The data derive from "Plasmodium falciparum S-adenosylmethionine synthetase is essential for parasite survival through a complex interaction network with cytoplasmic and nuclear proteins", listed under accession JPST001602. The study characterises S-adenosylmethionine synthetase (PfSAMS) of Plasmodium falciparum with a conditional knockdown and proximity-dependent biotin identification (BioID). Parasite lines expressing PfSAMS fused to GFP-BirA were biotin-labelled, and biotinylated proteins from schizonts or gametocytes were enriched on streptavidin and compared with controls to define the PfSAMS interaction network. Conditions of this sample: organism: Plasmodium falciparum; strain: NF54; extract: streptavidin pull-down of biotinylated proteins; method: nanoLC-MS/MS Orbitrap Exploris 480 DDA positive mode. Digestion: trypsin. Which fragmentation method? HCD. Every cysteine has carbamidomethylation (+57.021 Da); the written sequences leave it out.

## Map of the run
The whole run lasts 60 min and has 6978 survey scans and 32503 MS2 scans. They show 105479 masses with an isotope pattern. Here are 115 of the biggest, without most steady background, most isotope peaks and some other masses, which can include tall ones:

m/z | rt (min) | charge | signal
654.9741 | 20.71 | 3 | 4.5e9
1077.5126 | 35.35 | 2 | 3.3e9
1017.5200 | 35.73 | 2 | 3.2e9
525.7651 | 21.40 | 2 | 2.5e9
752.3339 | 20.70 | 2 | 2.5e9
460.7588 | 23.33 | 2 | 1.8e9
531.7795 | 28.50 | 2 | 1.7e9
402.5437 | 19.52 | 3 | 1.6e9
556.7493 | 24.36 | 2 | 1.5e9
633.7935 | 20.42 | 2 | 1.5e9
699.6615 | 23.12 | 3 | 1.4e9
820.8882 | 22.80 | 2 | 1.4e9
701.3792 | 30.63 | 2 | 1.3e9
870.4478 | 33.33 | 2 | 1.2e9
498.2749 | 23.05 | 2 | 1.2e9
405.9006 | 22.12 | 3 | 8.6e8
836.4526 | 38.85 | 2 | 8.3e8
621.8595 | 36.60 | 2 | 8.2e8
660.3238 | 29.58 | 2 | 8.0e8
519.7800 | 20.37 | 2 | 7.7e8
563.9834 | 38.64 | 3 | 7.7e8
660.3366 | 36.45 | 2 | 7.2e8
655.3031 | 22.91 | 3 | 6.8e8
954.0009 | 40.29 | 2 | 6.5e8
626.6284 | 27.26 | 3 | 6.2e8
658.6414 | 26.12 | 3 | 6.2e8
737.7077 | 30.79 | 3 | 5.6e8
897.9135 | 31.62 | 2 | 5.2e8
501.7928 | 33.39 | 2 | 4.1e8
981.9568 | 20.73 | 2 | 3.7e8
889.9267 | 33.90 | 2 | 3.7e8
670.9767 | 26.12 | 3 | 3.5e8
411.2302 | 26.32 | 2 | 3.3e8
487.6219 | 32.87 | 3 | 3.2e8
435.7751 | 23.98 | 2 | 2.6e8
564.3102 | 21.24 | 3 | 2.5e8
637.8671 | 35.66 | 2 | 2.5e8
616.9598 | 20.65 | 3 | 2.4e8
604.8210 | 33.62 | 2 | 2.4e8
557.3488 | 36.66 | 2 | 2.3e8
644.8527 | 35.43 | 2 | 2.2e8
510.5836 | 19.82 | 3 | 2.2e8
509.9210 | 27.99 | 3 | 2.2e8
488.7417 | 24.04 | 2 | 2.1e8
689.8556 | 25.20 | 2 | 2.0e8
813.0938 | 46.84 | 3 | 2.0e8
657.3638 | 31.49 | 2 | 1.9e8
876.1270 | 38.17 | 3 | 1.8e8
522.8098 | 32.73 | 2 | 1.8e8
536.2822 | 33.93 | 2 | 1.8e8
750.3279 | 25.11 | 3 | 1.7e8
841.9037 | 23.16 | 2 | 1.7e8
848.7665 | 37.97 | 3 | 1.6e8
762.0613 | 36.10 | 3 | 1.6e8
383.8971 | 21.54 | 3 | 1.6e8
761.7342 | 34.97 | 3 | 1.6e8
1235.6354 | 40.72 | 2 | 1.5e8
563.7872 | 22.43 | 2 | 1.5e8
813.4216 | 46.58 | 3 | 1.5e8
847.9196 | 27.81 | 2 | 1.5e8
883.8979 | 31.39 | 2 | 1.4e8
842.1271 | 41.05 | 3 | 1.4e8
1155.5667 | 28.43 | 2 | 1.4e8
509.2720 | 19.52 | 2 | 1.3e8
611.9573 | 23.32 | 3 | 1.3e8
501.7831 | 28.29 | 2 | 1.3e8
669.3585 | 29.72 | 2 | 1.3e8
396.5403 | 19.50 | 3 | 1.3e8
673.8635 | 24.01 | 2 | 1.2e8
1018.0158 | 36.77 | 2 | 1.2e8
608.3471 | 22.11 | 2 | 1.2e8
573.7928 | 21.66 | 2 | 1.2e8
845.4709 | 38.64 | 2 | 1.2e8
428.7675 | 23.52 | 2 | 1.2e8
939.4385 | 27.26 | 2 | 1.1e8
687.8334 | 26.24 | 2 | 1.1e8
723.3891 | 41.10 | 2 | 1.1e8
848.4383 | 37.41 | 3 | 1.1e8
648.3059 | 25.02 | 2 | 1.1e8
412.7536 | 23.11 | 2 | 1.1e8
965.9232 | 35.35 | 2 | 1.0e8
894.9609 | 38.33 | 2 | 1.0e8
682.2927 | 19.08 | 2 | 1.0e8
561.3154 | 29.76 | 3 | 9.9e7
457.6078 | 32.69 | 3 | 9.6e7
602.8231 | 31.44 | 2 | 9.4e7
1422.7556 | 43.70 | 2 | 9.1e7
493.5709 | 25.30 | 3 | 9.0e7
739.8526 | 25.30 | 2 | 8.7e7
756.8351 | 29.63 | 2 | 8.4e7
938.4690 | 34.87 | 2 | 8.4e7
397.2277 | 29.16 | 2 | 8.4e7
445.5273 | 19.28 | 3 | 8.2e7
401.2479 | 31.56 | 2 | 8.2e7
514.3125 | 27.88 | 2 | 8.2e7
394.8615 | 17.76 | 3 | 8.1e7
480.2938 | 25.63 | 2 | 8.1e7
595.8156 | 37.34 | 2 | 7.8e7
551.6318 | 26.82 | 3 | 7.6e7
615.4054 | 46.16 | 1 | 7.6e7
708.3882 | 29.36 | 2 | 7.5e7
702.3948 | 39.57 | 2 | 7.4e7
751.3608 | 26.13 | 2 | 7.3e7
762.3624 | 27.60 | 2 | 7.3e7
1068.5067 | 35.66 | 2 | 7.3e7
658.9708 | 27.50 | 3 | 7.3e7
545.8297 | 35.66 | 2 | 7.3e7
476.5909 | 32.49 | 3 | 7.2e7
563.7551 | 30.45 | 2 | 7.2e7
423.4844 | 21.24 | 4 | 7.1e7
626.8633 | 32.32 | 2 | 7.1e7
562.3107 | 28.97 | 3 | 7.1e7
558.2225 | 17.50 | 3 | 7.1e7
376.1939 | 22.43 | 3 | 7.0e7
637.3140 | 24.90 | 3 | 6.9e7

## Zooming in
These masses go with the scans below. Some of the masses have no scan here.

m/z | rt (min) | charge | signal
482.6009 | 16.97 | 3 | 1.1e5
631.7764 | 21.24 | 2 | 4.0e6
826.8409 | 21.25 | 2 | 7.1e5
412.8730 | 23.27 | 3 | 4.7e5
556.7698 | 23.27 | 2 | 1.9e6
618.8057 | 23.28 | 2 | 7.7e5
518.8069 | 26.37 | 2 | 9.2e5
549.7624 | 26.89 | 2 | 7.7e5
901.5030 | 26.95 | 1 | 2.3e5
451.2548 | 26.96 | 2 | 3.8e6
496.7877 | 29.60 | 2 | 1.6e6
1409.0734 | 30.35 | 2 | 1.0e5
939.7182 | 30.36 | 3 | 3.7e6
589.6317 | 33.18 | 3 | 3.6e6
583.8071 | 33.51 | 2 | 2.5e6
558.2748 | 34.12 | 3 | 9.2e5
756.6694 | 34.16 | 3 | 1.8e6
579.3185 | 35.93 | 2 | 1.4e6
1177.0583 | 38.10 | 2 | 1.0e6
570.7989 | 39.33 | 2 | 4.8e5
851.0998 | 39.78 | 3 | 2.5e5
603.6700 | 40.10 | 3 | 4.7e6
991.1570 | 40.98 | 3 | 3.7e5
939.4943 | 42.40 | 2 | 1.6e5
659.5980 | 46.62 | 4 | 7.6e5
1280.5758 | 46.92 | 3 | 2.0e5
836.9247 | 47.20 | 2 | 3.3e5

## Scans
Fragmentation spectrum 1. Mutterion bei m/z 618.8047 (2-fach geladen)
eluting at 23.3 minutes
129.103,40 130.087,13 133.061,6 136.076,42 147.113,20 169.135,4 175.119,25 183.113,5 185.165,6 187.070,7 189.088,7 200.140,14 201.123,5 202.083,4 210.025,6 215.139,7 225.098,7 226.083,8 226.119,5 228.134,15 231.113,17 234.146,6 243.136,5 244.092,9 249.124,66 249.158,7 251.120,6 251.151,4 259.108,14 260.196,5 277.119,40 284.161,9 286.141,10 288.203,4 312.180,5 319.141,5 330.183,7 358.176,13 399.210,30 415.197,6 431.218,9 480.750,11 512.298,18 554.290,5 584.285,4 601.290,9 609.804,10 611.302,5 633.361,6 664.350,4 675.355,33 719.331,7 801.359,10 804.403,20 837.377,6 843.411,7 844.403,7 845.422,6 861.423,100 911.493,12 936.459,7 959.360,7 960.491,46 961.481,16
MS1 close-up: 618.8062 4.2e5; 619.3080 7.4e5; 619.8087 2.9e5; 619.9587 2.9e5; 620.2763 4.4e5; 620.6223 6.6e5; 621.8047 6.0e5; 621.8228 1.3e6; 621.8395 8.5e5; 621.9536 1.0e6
Peptide matches:
1. EFVGEYISHR | 99%
Interpreted peaks: {"immonium Y": 136.076, "y1": 175.119, "int(IS-H2O)": 183.113, "int(GE)": 187.070, "int(IS)": 201.123, "int(SH)": 225.098, "a2": 249.124, "b2-H2O": 259.108, "b2": 277.119, "int(VGE)": 286.141, "y2": 312.180, "b3-H2O": 358.176, "y3": 399.210, "b4-H2O": 415.197, "y7++": 431.218, "y8++": 480.750, "y4": 512.298, "y9++": 554.290, "precursor-H2O++": 609.804, "y5": 675.355, "y6": 804.403, "y7-H2O": 843.411, "y7-NH3": 844.403, "y7": 861.423, "y8": 960.491}

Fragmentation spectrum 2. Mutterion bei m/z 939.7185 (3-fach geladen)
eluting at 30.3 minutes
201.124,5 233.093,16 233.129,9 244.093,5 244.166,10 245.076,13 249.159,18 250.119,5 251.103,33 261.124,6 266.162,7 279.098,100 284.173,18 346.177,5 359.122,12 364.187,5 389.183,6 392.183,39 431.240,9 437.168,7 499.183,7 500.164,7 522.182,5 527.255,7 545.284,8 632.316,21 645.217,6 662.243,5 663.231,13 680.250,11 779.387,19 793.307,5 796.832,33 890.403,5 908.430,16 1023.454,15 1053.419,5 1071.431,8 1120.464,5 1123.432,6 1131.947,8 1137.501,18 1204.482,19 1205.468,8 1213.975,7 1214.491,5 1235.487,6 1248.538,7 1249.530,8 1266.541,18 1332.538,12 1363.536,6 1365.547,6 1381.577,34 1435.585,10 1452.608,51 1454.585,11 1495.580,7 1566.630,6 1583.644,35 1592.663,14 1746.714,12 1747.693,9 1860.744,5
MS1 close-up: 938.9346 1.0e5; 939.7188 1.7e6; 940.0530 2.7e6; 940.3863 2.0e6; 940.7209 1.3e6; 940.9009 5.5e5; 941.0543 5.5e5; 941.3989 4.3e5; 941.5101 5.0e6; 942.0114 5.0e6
Peptide matches:
1. YDLYGTDENYMADENDEFSNFHK | 99%
Interpreted peaks: {"int(EN)": 244.093, "int(DE)": 245.076, "a2": 251.103, "y2-H2O": 266.162, "b2": 279.098, "y2": 284.173, "int(DEN)": 359.122, "a3": 364.187, "b3": 392.183, "y3": 431.240, "int(YGTD)": 437.168, "int(DENY)": 522.182, "y4": 545.284, "y5": 632.316, "y6": 779.387, "y7": 908.430, "y8": 1023.454, "b9-H2O": 1053.419, "b9": 1071.431, "y9-NH3": 1120.464, "y19-NH3++": 1123.432, "y19++": 1131.947, "y9": 1137.501, "y20-H2O++": 1204.482, "y10-H2O": 1248.538, "y10-NH3": 1249.530, "y10": 1266.541, "b11": 1365.547, "y11": 1381.577, "y12-NH3": 1435.585, "y12": 1452.608, "y13-NH3": 1566.630, "y13": 1583.644, "y14": 1746.714, "y15": 1860.744}

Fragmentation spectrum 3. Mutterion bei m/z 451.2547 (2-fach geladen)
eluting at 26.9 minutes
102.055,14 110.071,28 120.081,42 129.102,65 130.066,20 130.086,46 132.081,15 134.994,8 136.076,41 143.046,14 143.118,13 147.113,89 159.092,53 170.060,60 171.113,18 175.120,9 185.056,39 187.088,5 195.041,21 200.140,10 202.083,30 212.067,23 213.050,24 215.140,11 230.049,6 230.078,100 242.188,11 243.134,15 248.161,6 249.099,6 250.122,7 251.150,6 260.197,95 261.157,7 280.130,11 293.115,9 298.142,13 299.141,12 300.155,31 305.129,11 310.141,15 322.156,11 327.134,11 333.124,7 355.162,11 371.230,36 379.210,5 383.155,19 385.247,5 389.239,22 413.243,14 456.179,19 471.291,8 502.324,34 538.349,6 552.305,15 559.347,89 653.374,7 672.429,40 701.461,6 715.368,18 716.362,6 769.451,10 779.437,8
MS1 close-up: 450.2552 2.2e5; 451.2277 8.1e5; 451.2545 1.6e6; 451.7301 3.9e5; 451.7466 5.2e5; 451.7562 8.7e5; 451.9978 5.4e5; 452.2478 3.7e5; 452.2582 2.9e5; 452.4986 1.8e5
Peptide matches:
1. DNLGLELK | 99%
Interpreted peaks: {"immonium E": 102.055, "y1-H2O": 129.102, "y1-NH3": 130.086, "int(LG-CO)": 143.118, "y1": 147.113, "int(LG)": 171.113, "a2": 202.083, "b2-H2O": 212.067, "b2-NH3": 213.050, "int(LE-CO)": 215.140, "b2": 230.078, "y2-H2O": 242.188, "int(LE)": 243.134, "y2": 260.197, "int(GLE)": 300.155, "y3-H2O": 371.230, "b4-NH3": 383.155, "y3": 389.239, "int(LGLE)": 413.243, "y4": 502.324, "y5": 559.347, "y6": 672.429, "y7-NH3": 769.451}

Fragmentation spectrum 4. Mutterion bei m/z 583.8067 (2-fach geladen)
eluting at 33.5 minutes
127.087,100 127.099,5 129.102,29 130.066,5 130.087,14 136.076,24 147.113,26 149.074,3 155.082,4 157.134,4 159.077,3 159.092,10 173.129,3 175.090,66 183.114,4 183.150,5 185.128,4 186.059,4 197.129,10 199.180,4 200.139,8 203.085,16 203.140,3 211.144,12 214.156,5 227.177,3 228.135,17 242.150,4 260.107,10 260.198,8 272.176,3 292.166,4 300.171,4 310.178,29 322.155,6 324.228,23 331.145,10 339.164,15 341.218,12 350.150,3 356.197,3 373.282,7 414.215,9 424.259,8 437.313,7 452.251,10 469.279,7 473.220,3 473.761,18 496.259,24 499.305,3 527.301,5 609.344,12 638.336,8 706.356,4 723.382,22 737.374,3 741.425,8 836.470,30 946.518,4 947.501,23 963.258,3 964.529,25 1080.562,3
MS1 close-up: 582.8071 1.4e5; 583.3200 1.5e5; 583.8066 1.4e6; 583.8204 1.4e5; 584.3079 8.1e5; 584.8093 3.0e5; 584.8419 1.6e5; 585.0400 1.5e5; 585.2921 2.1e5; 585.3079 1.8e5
Peptide matches:
1. AMQLNLWYK | 99%
Interpreted peaks: {"y1-H2O": 129.102, "y1-NH3": 130.087, "immonium Y": 136.076, "y1": 147.113, "immonium W": 159.092, "a2": 175.090, "int(LN-CO)": 200.139, "b2": 203.085, "int(QL-CO)": 214.156, "int(LN)": 228.135, "int(QL)": 242.150, "int(MQ)": 260.107, "int(LW-CO)": 272.176, "y2-H2O": 292.166, "int(LW)": 300.171, "y2": 310.178, "int(WY-CO)": 322.155, "b3": 331.145, "int(LNL)": 341.218, "int(WY)": 350.150, "int(QLN)": 356.197, "int(NLW)": 414.215, "int(QLNL)": 469.279, "y3": 496.259, "int(LNLW)": 527.301, "y4": 609.344, "y5-NH3": 706.356, "y5": 723.382, "y6": 836.470, "y7-NH3": 947.501, "y7": 964.529}

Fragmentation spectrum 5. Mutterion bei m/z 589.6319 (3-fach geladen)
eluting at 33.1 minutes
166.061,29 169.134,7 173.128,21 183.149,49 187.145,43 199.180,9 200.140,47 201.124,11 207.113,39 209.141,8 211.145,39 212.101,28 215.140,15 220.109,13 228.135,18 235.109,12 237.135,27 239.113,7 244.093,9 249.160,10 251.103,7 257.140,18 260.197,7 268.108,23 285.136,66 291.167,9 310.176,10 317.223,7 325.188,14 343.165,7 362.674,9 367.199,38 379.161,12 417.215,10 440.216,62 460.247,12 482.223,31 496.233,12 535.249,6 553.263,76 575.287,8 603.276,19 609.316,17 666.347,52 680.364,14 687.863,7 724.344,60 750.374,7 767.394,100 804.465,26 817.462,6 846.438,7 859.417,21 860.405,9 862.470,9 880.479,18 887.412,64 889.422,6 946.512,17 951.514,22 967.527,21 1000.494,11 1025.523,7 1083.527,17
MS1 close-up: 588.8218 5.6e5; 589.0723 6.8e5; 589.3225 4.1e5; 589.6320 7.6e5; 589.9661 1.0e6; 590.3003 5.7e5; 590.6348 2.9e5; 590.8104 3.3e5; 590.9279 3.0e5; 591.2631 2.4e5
Peptide matches:
1. FHPNIDYLTLADGYK | 99%
Interpreted peaks: {"int(LT-CO)": 187.145, "int(NI-CO)": 200.140, "int(LT)": 215.140, "int(NI)": 228.135, "int(ADG)": 244.093, "a2": 257.140, "b2": 285.136, "y2": 310.176, "int(PNI)": 325.188, "int(NID)": 343.165, "b6++": 362.674, "y3": 367.199, "int(PNID)": 440.216, "y4": 482.223, "b4": 496.233, "y5-H2O": 535.249, "y5": 553.263, "int(PNIDY)": 603.276, "b5": 609.316, "y6": 666.347, "b6": 724.344, "y7-NH3": 750.374, "y7": 767.394, "a7": 859.417, "y8-H2O": 862.470, "y8": 880.479, "b7": 887.412, "b8": 1000.494, "y9-H2O": 1025.523, "b9-H2O": 1083.527}

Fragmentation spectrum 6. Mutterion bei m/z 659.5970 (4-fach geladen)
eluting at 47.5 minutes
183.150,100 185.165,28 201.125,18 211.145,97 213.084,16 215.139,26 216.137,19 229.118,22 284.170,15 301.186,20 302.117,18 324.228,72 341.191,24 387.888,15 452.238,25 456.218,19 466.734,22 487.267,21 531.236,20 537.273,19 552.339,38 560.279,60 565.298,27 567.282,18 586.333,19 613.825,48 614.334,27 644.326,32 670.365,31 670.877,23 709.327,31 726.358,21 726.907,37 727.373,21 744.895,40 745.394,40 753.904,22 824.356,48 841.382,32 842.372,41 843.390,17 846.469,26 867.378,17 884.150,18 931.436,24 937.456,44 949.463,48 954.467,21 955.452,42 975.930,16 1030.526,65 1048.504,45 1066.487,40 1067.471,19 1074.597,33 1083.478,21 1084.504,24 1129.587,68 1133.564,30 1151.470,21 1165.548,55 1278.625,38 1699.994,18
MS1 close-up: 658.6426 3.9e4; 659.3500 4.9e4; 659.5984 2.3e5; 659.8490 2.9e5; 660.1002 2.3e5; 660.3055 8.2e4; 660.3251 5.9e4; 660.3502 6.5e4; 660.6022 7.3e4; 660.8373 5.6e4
Peptide matches: no peptide assigned

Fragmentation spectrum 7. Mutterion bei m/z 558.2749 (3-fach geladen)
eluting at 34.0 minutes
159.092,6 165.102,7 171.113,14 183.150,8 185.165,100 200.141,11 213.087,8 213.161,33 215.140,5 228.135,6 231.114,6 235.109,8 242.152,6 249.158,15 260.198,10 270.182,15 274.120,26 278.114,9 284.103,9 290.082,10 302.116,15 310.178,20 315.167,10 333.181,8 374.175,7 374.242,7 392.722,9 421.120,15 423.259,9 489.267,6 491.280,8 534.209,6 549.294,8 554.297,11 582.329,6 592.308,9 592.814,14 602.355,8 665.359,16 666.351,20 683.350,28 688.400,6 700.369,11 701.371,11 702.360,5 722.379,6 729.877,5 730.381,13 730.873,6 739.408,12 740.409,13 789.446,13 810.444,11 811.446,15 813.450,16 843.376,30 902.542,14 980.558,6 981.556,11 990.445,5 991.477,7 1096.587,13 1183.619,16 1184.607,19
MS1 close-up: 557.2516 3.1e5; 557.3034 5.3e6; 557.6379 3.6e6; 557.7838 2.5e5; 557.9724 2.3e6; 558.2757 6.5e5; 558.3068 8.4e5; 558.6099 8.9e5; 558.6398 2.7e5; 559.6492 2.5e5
Peptide matches:
1. AKDPIGTFCEMLYK | 99%
Interpreted peaks: {"b2": 200.141, "y2": 310.178, "b3": 315.167, "b7-H2O++": 333.181, "int(EML)": 374.175, "int(CEM)": 421.120, "y3": 423.259, "int(CEML)": 534.209, "y4": 554.297, "b6": 582.329, "b7-H2O": 665.359, "b7-NH3": 666.351, "y5": 683.350, "y6": 843.376, "y7": 990.445}

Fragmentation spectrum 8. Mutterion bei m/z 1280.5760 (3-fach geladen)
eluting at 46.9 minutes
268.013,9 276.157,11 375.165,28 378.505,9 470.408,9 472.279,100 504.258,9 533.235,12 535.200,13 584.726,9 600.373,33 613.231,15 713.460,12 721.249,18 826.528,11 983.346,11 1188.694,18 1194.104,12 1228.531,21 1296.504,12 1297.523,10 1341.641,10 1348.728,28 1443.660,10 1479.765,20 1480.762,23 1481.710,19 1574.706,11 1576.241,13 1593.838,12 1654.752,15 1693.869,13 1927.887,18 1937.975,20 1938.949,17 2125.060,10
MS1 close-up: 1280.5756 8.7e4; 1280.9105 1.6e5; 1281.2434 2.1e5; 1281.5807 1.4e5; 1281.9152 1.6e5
Peptide matches:
1. SAPNYCGEFDNAGAMMSVDETLMCSFQILKPVEK | 90%
Interpreted peaks: {"y2": 276.157, "int(PNY)": 375.165, "y4": 472.279, "b5": 533.235, "int(PNYC)": 535.200, "y5": 600.373, "y6": 713.460, "y7": 826.528, "y10": 1188.694, "y24-NH3++": 1341.641, "y11": 1348.728, "y12": 1479.765, "y12 13C": 1480.762, "y14": 1693.869, "y16": 1937.975}

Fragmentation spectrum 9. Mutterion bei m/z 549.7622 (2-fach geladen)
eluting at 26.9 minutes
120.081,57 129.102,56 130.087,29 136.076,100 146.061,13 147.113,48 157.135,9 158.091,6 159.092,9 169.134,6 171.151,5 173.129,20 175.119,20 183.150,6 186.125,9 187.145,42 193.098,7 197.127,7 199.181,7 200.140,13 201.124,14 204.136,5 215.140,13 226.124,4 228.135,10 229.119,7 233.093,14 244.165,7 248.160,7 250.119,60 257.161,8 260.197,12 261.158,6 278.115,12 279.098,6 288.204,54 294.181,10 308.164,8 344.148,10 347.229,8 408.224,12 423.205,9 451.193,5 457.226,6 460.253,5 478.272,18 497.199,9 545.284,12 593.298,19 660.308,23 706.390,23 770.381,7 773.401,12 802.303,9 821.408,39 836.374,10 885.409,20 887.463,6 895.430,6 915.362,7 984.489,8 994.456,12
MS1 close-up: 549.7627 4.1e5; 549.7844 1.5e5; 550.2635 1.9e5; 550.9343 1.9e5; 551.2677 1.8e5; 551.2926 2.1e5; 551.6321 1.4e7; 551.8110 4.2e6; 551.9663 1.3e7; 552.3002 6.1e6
Peptide matches:
1. NYDIDMSIK | 99%
Interpreted peaks: {"y1-H2O": 129.102, "y1-NH3": 130.087, "immonium Y": 136.076, "y1": 147.113, "a2": 250.119, "y2": 260.197, "b2": 278.115, "int(DID)": 344.148, "y3": 347.229, "y4-H2O": 460.253, "y4": 478.272, "y5": 593.298, "y6": 706.390, "y7": 821.408, "y8": 984.489}

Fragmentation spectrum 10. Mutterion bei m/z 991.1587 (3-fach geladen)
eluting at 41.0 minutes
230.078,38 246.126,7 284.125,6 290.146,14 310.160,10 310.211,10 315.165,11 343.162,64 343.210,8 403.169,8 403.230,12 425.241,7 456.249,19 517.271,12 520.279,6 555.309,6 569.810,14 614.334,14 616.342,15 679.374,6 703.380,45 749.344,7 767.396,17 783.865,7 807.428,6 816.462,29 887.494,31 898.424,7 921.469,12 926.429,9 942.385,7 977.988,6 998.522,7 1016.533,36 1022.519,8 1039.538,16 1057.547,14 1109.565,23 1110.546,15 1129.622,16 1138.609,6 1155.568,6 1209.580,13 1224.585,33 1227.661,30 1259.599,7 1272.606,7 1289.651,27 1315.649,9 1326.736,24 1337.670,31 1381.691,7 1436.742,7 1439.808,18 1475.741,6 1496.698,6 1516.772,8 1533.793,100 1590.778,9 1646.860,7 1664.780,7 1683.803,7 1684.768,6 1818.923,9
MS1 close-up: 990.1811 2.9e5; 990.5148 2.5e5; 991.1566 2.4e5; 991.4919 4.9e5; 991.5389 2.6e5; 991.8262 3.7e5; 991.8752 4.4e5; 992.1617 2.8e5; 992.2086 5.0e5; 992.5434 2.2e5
Peptide matches:
1. NDIIVFDEAHNIDSVCLEALSVNIDR | 99%
Interpreted peaks: {"b2": 230.078, "y2": 290.146, "a3": 315.165, "b3": 343.162, "y3": 403.230, "b4": 456.249, "y4": 517.271, "b5": 555.309, "y5": 616.342, "y6": 703.380, "b14-NH3++": 783.865, "y7": 816.462, "y8": 887.494, "y17++": 977.988, "y9-H2O": 998.522, "y9": 1016.533, "y10": 1129.622, "y11": 1289.651, "y13": 1475.741, "b13": 1496.698, "y14": 1590.778, "b15-H2O": 1664.780}

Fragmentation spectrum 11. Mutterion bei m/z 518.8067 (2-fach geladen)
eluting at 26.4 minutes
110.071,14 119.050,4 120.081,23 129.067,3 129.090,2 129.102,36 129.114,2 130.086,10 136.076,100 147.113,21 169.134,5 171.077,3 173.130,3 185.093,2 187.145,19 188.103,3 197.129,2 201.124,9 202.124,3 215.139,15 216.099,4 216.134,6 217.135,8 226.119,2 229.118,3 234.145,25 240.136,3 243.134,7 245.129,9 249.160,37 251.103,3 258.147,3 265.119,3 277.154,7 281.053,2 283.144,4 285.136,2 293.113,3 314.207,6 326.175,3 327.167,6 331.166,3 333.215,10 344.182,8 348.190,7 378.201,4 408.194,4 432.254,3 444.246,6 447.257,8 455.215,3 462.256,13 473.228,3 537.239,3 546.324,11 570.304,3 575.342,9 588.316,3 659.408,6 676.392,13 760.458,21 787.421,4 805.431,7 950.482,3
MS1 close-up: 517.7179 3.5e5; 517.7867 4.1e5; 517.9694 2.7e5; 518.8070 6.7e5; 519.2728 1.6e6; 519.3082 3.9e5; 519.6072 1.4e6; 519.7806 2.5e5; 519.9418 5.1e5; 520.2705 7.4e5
Peptide matches:
1. YITIVVNSK | 99%
Interpreted peaks: {"y1-H2O": 129.102, "y1-NH3": 130.086, "immonium Y": 136.076, "y1": 147.113, "int(IT-CO)": 187.145, "int(IT-H2O)": 197.129, "int(IT)": 215.139, "y2-H2O": 216.134, "y2": 234.145, "a2": 249.160, "b2": 277.154, "int(TIV)": 314.207, "y3": 348.190, "b3": 378.201, "y4": 447.257, "y5": 546.324, "y6": 659.408, "y7": 760.458}
Probably mixed in: NTKPFYETIEVSK [z=3] - b2 216.099, y3 333.215, y4 462.256, y5 575.342, b5 588.316, y6 676.392, y7 805.431

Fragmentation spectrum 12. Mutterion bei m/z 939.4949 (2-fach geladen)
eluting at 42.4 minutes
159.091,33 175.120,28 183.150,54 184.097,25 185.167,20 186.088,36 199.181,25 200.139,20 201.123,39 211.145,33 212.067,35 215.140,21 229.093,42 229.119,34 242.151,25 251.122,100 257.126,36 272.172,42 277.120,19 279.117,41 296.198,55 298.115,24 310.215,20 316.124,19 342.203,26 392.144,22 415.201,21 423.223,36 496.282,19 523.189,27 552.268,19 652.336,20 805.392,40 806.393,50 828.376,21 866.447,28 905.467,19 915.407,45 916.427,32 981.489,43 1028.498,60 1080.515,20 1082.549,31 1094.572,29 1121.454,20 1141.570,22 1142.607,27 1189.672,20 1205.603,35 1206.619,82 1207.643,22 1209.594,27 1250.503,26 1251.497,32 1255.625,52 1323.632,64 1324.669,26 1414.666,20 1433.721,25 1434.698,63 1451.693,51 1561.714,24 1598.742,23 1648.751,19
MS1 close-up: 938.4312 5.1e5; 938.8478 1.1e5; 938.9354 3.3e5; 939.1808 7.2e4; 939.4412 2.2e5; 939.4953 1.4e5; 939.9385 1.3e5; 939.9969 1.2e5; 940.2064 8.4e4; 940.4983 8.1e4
Peptide matches:
1. LSIIQNDIDSFCLALR | 99%
Interpreted peaks: {"y1": 175.120, "b2": 201.123, "b3-H2O": 296.198, "y7": 866.447, "y8": 981.489, "b10-NH3": 1082.549, "y9": 1094.572, "y10": 1209.594, "y11": 1323.632, "y12": 1451.693}
Probably mixed in: MFEDVNILSFEEFEK [z=2] - b2 279.117, y3 423.223, b4 523.189, y4 552.268, y6 828.376, y7 915.407, y8 1028.498, y9 1141.570, y10 1255.625

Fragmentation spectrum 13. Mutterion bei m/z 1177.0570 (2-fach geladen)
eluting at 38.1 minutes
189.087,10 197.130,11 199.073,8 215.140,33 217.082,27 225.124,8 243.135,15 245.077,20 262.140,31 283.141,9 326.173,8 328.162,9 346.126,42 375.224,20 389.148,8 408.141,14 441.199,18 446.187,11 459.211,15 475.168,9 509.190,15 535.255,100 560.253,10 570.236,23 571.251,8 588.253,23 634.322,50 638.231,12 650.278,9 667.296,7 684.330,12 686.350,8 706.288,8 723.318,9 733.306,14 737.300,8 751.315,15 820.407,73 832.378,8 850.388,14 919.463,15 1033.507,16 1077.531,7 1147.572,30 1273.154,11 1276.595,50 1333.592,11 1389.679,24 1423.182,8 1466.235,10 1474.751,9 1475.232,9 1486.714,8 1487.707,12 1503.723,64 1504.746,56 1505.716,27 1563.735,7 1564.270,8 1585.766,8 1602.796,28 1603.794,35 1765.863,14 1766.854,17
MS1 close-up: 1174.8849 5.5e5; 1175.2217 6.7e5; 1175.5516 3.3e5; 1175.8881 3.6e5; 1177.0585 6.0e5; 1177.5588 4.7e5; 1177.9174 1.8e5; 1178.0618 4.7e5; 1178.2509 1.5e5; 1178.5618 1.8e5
Peptide matches:
1. EITDEYVNLENNVWVCIDK | 99%
Interpreted peaks: {"int(TD-CO)": 189.087, "int(TD-H2O)": 199.073, "a2": 215.140, "int(TD)": 217.082, "b2-H2O": 225.124, "b2": 243.135, "int(DE)": 245.077, "y2": 262.140, "b3-H2O": 326.173, "int(NNV)": 328.162, "int(TDE)": 346.126, "y3": 375.224, "int(CID)": 389.148, "int(DEY)": 408.141, "b4-H2O": 441.199, "int(WVC)": 446.187, "b4": 459.211, "int(TDEY)": 509.190, "y4": 535.255, "a5": 560.253, "b5-H2O": 570.236, "b5": 588.253, "y5": 634.322, "y11-H2O++": 686.350, "a6": 723.318, "b6-H2O": 733.306, "b6": 751.315, "y6": 820.407, "b7-H2O": 832.378, "b7": 850.388, "y7": 919.463, "y8": 1033.507, "b9": 1077.531, "y9": 1147.572, "y10": 1276.595, "y11": 1389.679, "y12-NH3": 1486.714, "y12-NH3 13C": 1487.707, "y12": 1503.723, "y13-NH3": 1585.766, "y13": 1602.796, "y13 13C": 1603.794, "y14": 1765.863, "y14 13C": 1766.854}

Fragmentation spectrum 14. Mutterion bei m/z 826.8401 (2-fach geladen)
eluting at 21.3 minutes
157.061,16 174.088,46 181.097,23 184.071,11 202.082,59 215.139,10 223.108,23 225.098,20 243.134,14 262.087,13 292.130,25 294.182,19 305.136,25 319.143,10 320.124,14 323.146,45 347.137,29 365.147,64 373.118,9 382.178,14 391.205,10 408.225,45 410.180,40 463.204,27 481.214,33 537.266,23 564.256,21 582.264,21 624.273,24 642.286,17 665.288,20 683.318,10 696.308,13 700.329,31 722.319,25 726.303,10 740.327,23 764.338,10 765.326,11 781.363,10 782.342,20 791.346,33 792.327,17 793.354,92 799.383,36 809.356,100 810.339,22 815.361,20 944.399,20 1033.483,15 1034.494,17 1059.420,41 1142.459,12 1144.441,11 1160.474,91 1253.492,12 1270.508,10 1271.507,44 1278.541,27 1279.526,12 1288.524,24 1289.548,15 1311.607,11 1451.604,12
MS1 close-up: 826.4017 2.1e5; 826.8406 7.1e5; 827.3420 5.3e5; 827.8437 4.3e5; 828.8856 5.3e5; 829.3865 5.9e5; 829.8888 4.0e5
Peptide matches:
1. NSYQTDEDYENFK | 99%
Interpreted peaks: {"a2": 174.088, "b2-H2O": 184.071, "b2": 202.082, "y2": 294.182, "b3-H2O": 347.137, "b3": 365.147, "y3": 408.225, "y4": 537.266, "y5": 700.329, "y11++": 726.303, "y6": 815.361, "y7": 944.399, "y8": 1059.420, "y9-H2O": 1142.459, "y9": 1160.474, "y10-H2O": 1270.508, "y10-NH3": 1271.507, "y10": 1288.524, "y11": 1451.604}

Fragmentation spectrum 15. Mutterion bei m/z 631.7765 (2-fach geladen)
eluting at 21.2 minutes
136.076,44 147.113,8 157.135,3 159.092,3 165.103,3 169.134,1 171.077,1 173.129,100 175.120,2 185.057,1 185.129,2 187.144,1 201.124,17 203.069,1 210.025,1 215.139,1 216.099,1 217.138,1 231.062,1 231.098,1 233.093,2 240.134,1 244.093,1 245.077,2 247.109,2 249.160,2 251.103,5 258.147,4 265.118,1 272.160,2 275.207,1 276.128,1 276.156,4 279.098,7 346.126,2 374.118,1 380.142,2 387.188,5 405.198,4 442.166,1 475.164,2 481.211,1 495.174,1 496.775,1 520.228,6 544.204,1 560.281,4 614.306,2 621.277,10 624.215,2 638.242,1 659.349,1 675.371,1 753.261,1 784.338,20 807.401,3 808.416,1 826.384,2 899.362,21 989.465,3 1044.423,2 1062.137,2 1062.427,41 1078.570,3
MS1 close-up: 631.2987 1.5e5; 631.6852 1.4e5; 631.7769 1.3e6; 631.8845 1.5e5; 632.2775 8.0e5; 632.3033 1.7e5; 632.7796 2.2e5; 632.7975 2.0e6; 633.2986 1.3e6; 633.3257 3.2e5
Peptide matches:
1. SIYDYTDEEK | 99%
Interpreted peaks: {"immonium Y": 136.076, "y1": 147.113, "a2": 173.129, "b2": 201.124, "int(DE)": 245.077, "int(YT-H2O)": 247.109, "int(YD-CO)": 251.103, "y2-H2O": 258.147, "int(YT)": 265.118, "y2": 276.156, "int(YD)": 279.098, "int(TDE)": 346.126, "int(DEE)": 374.118, "y3-H2O": 387.188, "y3": 405.198, "int(TDEE)": 475.164, "int(DYTD)": 495.174, "y4": 520.228, "y5": 621.277, "y6": 784.338, "y7": 899.362, "y8-H2O": 1044.423, "y8": 1062.427}

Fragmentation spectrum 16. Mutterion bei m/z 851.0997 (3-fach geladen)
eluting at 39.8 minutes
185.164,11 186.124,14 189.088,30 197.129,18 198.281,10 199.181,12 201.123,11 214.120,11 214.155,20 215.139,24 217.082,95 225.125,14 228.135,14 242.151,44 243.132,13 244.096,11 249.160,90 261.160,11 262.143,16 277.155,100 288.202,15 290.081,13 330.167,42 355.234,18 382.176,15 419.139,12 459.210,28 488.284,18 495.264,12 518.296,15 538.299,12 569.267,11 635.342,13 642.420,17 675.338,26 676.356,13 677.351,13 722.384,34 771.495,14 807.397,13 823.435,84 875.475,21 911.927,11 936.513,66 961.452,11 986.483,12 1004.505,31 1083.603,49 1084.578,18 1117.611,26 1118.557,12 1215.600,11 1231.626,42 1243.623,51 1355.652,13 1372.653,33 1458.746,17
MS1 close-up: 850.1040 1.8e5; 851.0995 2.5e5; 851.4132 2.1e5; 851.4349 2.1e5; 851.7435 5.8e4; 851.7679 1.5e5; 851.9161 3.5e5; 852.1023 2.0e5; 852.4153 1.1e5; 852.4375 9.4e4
Peptide matches:
1. YLIQITDMDNLNIETVHYLDK | 90%
Interpreted peaks: {"a2": 249.160, "y2": 262.143, "b2": 277.155, "int(LIQ)": 355.234, "b4": 518.296, "y5": 675.338, "y7": 875.475, "b8-NH3": 961.452, "y8-H2O": 986.483, "y8": 1004.505, "y9": 1117.611, "y10": 1231.626, "y12": 1458.746}
Probably mixed in: SELECFITSFNNLK [z=2] - b2 217.082, b3 330.167, b4 459.210, y4 488.284, y6 722.384, y7 823.435, y8 936.513, y11 1372.653

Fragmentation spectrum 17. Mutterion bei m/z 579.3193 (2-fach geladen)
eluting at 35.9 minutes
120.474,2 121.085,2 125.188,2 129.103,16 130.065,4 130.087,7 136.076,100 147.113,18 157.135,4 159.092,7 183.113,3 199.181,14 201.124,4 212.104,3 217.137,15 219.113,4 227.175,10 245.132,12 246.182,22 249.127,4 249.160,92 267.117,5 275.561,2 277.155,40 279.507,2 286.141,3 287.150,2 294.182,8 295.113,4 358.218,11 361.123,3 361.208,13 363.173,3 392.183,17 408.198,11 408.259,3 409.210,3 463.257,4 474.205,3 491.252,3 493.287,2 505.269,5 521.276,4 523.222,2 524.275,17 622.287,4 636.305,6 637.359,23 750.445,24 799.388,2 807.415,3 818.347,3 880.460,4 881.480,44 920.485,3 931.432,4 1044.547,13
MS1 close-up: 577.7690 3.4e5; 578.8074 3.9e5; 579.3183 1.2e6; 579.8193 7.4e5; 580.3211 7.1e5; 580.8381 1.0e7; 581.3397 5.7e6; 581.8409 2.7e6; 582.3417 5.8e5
Peptide matches:
1. LYMILYDVK | 99%
Interpreted peaks: {"y1-H2O": 129.103, "y1-NH3": 130.087, "immonium Y": 136.076, "y1": 147.113, "int(IL-CO)": 199.181, "int(MI-CO)": 217.137, "int(IL)": 227.175, "int(MI)": 245.132, "y2": 246.182, "a2": 249.160, "int(YM-CO)": 267.117, "b2": 277.155, "int(YM)": 295.113, "int(MIL)": 358.218, "y3": 361.208, "int(LYD)": 392.183, "b3": 408.198, "int(LYDV)": 491.252, "a4": 493.287, "int(ILYD)": 505.269, "b4": 521.276, "y4": 524.275, "y5": 637.359, "y6": 750.445, "y7": 881.480, "y8": 1044.547}

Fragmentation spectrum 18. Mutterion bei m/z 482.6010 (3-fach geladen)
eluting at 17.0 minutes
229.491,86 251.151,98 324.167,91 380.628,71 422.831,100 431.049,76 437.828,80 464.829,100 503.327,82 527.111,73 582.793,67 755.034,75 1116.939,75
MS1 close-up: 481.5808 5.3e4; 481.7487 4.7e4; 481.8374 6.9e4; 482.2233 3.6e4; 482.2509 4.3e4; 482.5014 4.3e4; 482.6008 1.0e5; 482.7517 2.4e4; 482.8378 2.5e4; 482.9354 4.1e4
Peptide matches:
1. HIHNINVDKDIK | 40%
Interpreted peaks: {"b2": 251.151, "y4": 503.327}

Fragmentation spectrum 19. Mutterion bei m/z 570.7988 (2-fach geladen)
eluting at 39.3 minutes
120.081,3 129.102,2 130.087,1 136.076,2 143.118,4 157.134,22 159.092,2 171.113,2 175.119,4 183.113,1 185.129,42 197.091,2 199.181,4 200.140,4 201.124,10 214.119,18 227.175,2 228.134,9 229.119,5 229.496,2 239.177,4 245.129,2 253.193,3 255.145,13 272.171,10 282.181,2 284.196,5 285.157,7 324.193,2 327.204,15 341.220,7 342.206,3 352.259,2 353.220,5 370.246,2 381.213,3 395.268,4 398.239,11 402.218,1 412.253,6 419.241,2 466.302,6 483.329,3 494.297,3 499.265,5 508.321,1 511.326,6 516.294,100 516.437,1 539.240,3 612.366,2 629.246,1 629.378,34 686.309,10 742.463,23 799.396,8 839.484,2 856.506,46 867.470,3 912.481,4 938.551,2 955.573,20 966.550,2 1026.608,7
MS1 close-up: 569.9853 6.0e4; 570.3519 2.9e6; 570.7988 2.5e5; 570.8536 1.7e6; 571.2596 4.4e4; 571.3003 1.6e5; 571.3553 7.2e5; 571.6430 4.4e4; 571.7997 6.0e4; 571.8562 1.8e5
Peptide matches:
1. DIILFGCFR | 90%
Interpreted peaks: {"immonium F": 120.081, "y1": 175.119, "a2": 201.124, "b2": 229.119, "b3-H2O": 324.193, "b3": 342.206, "y4": 539.240, "y5": 686.309, "y6": 799.396, "y7": 912.481}
Probably mixed in: LAVNLIPFPR [z=2] - b2 185.129, y2 272.171, b3 284.196, b4 398.239, y3 419.241, b5 511.326, y4 516.294, y5 629.378, y6 742.463, y7 856.506, y8 955.573, y9 1026.608

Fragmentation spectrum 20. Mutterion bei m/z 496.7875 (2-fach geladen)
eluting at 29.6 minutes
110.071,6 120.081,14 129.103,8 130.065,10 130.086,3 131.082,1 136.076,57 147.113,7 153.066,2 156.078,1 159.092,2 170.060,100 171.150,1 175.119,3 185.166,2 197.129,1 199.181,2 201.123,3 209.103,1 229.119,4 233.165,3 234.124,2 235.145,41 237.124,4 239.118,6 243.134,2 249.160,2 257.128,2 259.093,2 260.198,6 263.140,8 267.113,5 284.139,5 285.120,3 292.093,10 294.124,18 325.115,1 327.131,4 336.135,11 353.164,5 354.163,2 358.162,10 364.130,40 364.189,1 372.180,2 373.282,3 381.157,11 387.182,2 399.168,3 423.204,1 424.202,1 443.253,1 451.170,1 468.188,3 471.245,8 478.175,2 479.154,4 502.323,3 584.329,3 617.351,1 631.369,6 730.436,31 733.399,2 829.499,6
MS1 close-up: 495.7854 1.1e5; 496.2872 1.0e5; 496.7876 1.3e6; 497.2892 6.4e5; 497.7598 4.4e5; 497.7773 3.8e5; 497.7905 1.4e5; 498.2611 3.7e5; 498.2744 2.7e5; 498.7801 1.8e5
Peptide matches:
1. YVVEELIK | 99%
Interpreted peaks: {"y1-H2O": 129.103, "y1-NH3": 130.086, "immonium Y": 136.076, "y1": 147.113, "a2": 235.145, "y2": 260.198, "b2": 263.140, "int(VEE)": 358.162, "int(EEL)": 372.180, "y3": 373.282, "int(VEEL)": 471.245, "y4": 502.323, "y5": 631.369, "y6": 730.436, "y7": 829.499}

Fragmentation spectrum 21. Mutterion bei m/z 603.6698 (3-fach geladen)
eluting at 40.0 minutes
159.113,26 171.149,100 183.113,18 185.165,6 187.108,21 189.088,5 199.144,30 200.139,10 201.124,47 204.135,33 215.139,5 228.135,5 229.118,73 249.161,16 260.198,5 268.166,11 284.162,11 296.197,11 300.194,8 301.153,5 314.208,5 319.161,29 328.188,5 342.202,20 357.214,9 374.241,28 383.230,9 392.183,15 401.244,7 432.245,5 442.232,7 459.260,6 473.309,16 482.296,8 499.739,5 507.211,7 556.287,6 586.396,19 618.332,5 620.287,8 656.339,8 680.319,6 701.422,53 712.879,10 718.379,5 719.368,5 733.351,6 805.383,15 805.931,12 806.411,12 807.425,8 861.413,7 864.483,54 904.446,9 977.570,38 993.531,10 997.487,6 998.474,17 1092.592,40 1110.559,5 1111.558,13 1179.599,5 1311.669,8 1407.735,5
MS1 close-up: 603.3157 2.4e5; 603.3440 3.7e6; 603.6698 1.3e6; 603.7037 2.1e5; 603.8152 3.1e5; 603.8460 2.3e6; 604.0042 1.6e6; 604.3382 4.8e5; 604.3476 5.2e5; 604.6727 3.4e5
Peptide matches: unassigned

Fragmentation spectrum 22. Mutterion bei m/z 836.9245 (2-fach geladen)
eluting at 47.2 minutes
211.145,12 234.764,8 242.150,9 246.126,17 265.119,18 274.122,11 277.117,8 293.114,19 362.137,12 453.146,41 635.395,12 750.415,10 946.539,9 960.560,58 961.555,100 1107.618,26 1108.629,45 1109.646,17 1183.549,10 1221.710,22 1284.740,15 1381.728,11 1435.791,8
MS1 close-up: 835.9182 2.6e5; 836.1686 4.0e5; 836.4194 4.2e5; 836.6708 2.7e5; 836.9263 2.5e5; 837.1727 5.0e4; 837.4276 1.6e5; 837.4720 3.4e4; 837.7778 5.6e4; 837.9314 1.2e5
Peptide matches:
1. YECLFPIDLSFLR | 99%
Interpreted peaks: {"a2": 265.119, "b2": 293.114, "b3": 453.146, "y5": 635.395, "y6": 750.415, "y8": 960.560, "y9": 1107.618}

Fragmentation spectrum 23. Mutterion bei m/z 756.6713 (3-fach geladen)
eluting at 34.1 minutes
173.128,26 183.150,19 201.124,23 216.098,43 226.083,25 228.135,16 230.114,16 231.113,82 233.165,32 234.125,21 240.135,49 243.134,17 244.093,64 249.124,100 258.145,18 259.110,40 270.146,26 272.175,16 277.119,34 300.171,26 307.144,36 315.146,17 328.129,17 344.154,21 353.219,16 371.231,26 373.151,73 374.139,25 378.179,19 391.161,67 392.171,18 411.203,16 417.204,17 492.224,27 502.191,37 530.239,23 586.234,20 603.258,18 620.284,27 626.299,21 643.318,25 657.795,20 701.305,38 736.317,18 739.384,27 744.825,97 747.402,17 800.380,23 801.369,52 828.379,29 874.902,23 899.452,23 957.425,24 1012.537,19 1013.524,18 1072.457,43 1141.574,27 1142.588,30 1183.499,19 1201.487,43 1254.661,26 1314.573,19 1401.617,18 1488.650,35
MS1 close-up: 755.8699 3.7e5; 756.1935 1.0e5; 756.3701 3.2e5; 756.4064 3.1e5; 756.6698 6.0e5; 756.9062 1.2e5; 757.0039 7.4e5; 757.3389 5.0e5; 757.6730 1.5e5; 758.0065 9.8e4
Peptide matches:
1. EFNEFISSLEDEAHQNACK | 99%
Interpreted peaks: {"int(IS-CO)": 173.128, "int(IS)": 201.124, "int(NE-CO)": 216.098, "int(NE-H2O)": 226.083, "int(LE)": 243.134, "int(NE)": 244.093, "a2": 249.124, "b2-H2O": 259.110, "b2": 277.119, "y2": 307.144, "b3-H2O": 373.151, "b3-NH3": 374.139, "y3": 378.179, "b3": 391.161, "y4": 492.224, "b4-H2O": 502.191, "y5-NH3": 603.258, "y5": 620.284, "y11++": 657.795, "y12++": 701.305, "y13-NH3++": 736.317, "y13++": 744.825, "y14++": 801.369, "y7": 828.379, "y15++": 874.902, "y8": 957.425, "y9": 1072.457, "y10-H2O": 1183.499, "y10": 1201.487, "y11": 1314.573, "y12": 1401.617, "y13": 1488.650}

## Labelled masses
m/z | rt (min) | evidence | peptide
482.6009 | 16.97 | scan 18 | HIHNINVDKDIK (only a guess)
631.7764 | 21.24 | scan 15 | SIYDYTDEEK
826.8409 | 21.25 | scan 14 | NSYQTDEDYENFK
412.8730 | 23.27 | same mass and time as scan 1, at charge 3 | EFVGEYISHR
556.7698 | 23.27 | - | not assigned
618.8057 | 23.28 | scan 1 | EFVGEYISHR
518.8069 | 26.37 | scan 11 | YITIVVNSK
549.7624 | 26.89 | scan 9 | NYDIDMSIK
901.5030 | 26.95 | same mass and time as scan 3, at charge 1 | DNLGLELK
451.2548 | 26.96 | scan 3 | DNLGLELK
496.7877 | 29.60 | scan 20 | YVVEELIK
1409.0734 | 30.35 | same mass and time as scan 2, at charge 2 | YDLYGTDENYMADENDEFSNFHK
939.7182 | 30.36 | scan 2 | YDLYGTDENYMADENDEFSNFHK
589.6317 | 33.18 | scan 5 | FHPNIDYLTLADGYK
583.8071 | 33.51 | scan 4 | AMQLNLWYK
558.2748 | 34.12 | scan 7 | AKDPIGTFCEMLYK
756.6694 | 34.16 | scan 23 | EFNEFISSLEDEAHQNACK
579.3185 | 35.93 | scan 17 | LYMILYDVK
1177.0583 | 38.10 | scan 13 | EITDEYVNLENNVWVCIDK
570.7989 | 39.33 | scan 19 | DIILFGCFR
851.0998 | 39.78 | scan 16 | YLIQITDMDNLNIETVHYLDK
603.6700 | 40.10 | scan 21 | not assigned
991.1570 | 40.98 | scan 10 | NDIIVFDEAHNIDSVCLEALSVNIDR
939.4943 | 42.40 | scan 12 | LSIIQNDIDSFCLALR
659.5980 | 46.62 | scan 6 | not assigned
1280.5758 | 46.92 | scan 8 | SAPNYCGEFDNAGAMMSVDETLMCSFQILKPVEK
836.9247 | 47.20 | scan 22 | YECLFPIDLSFLR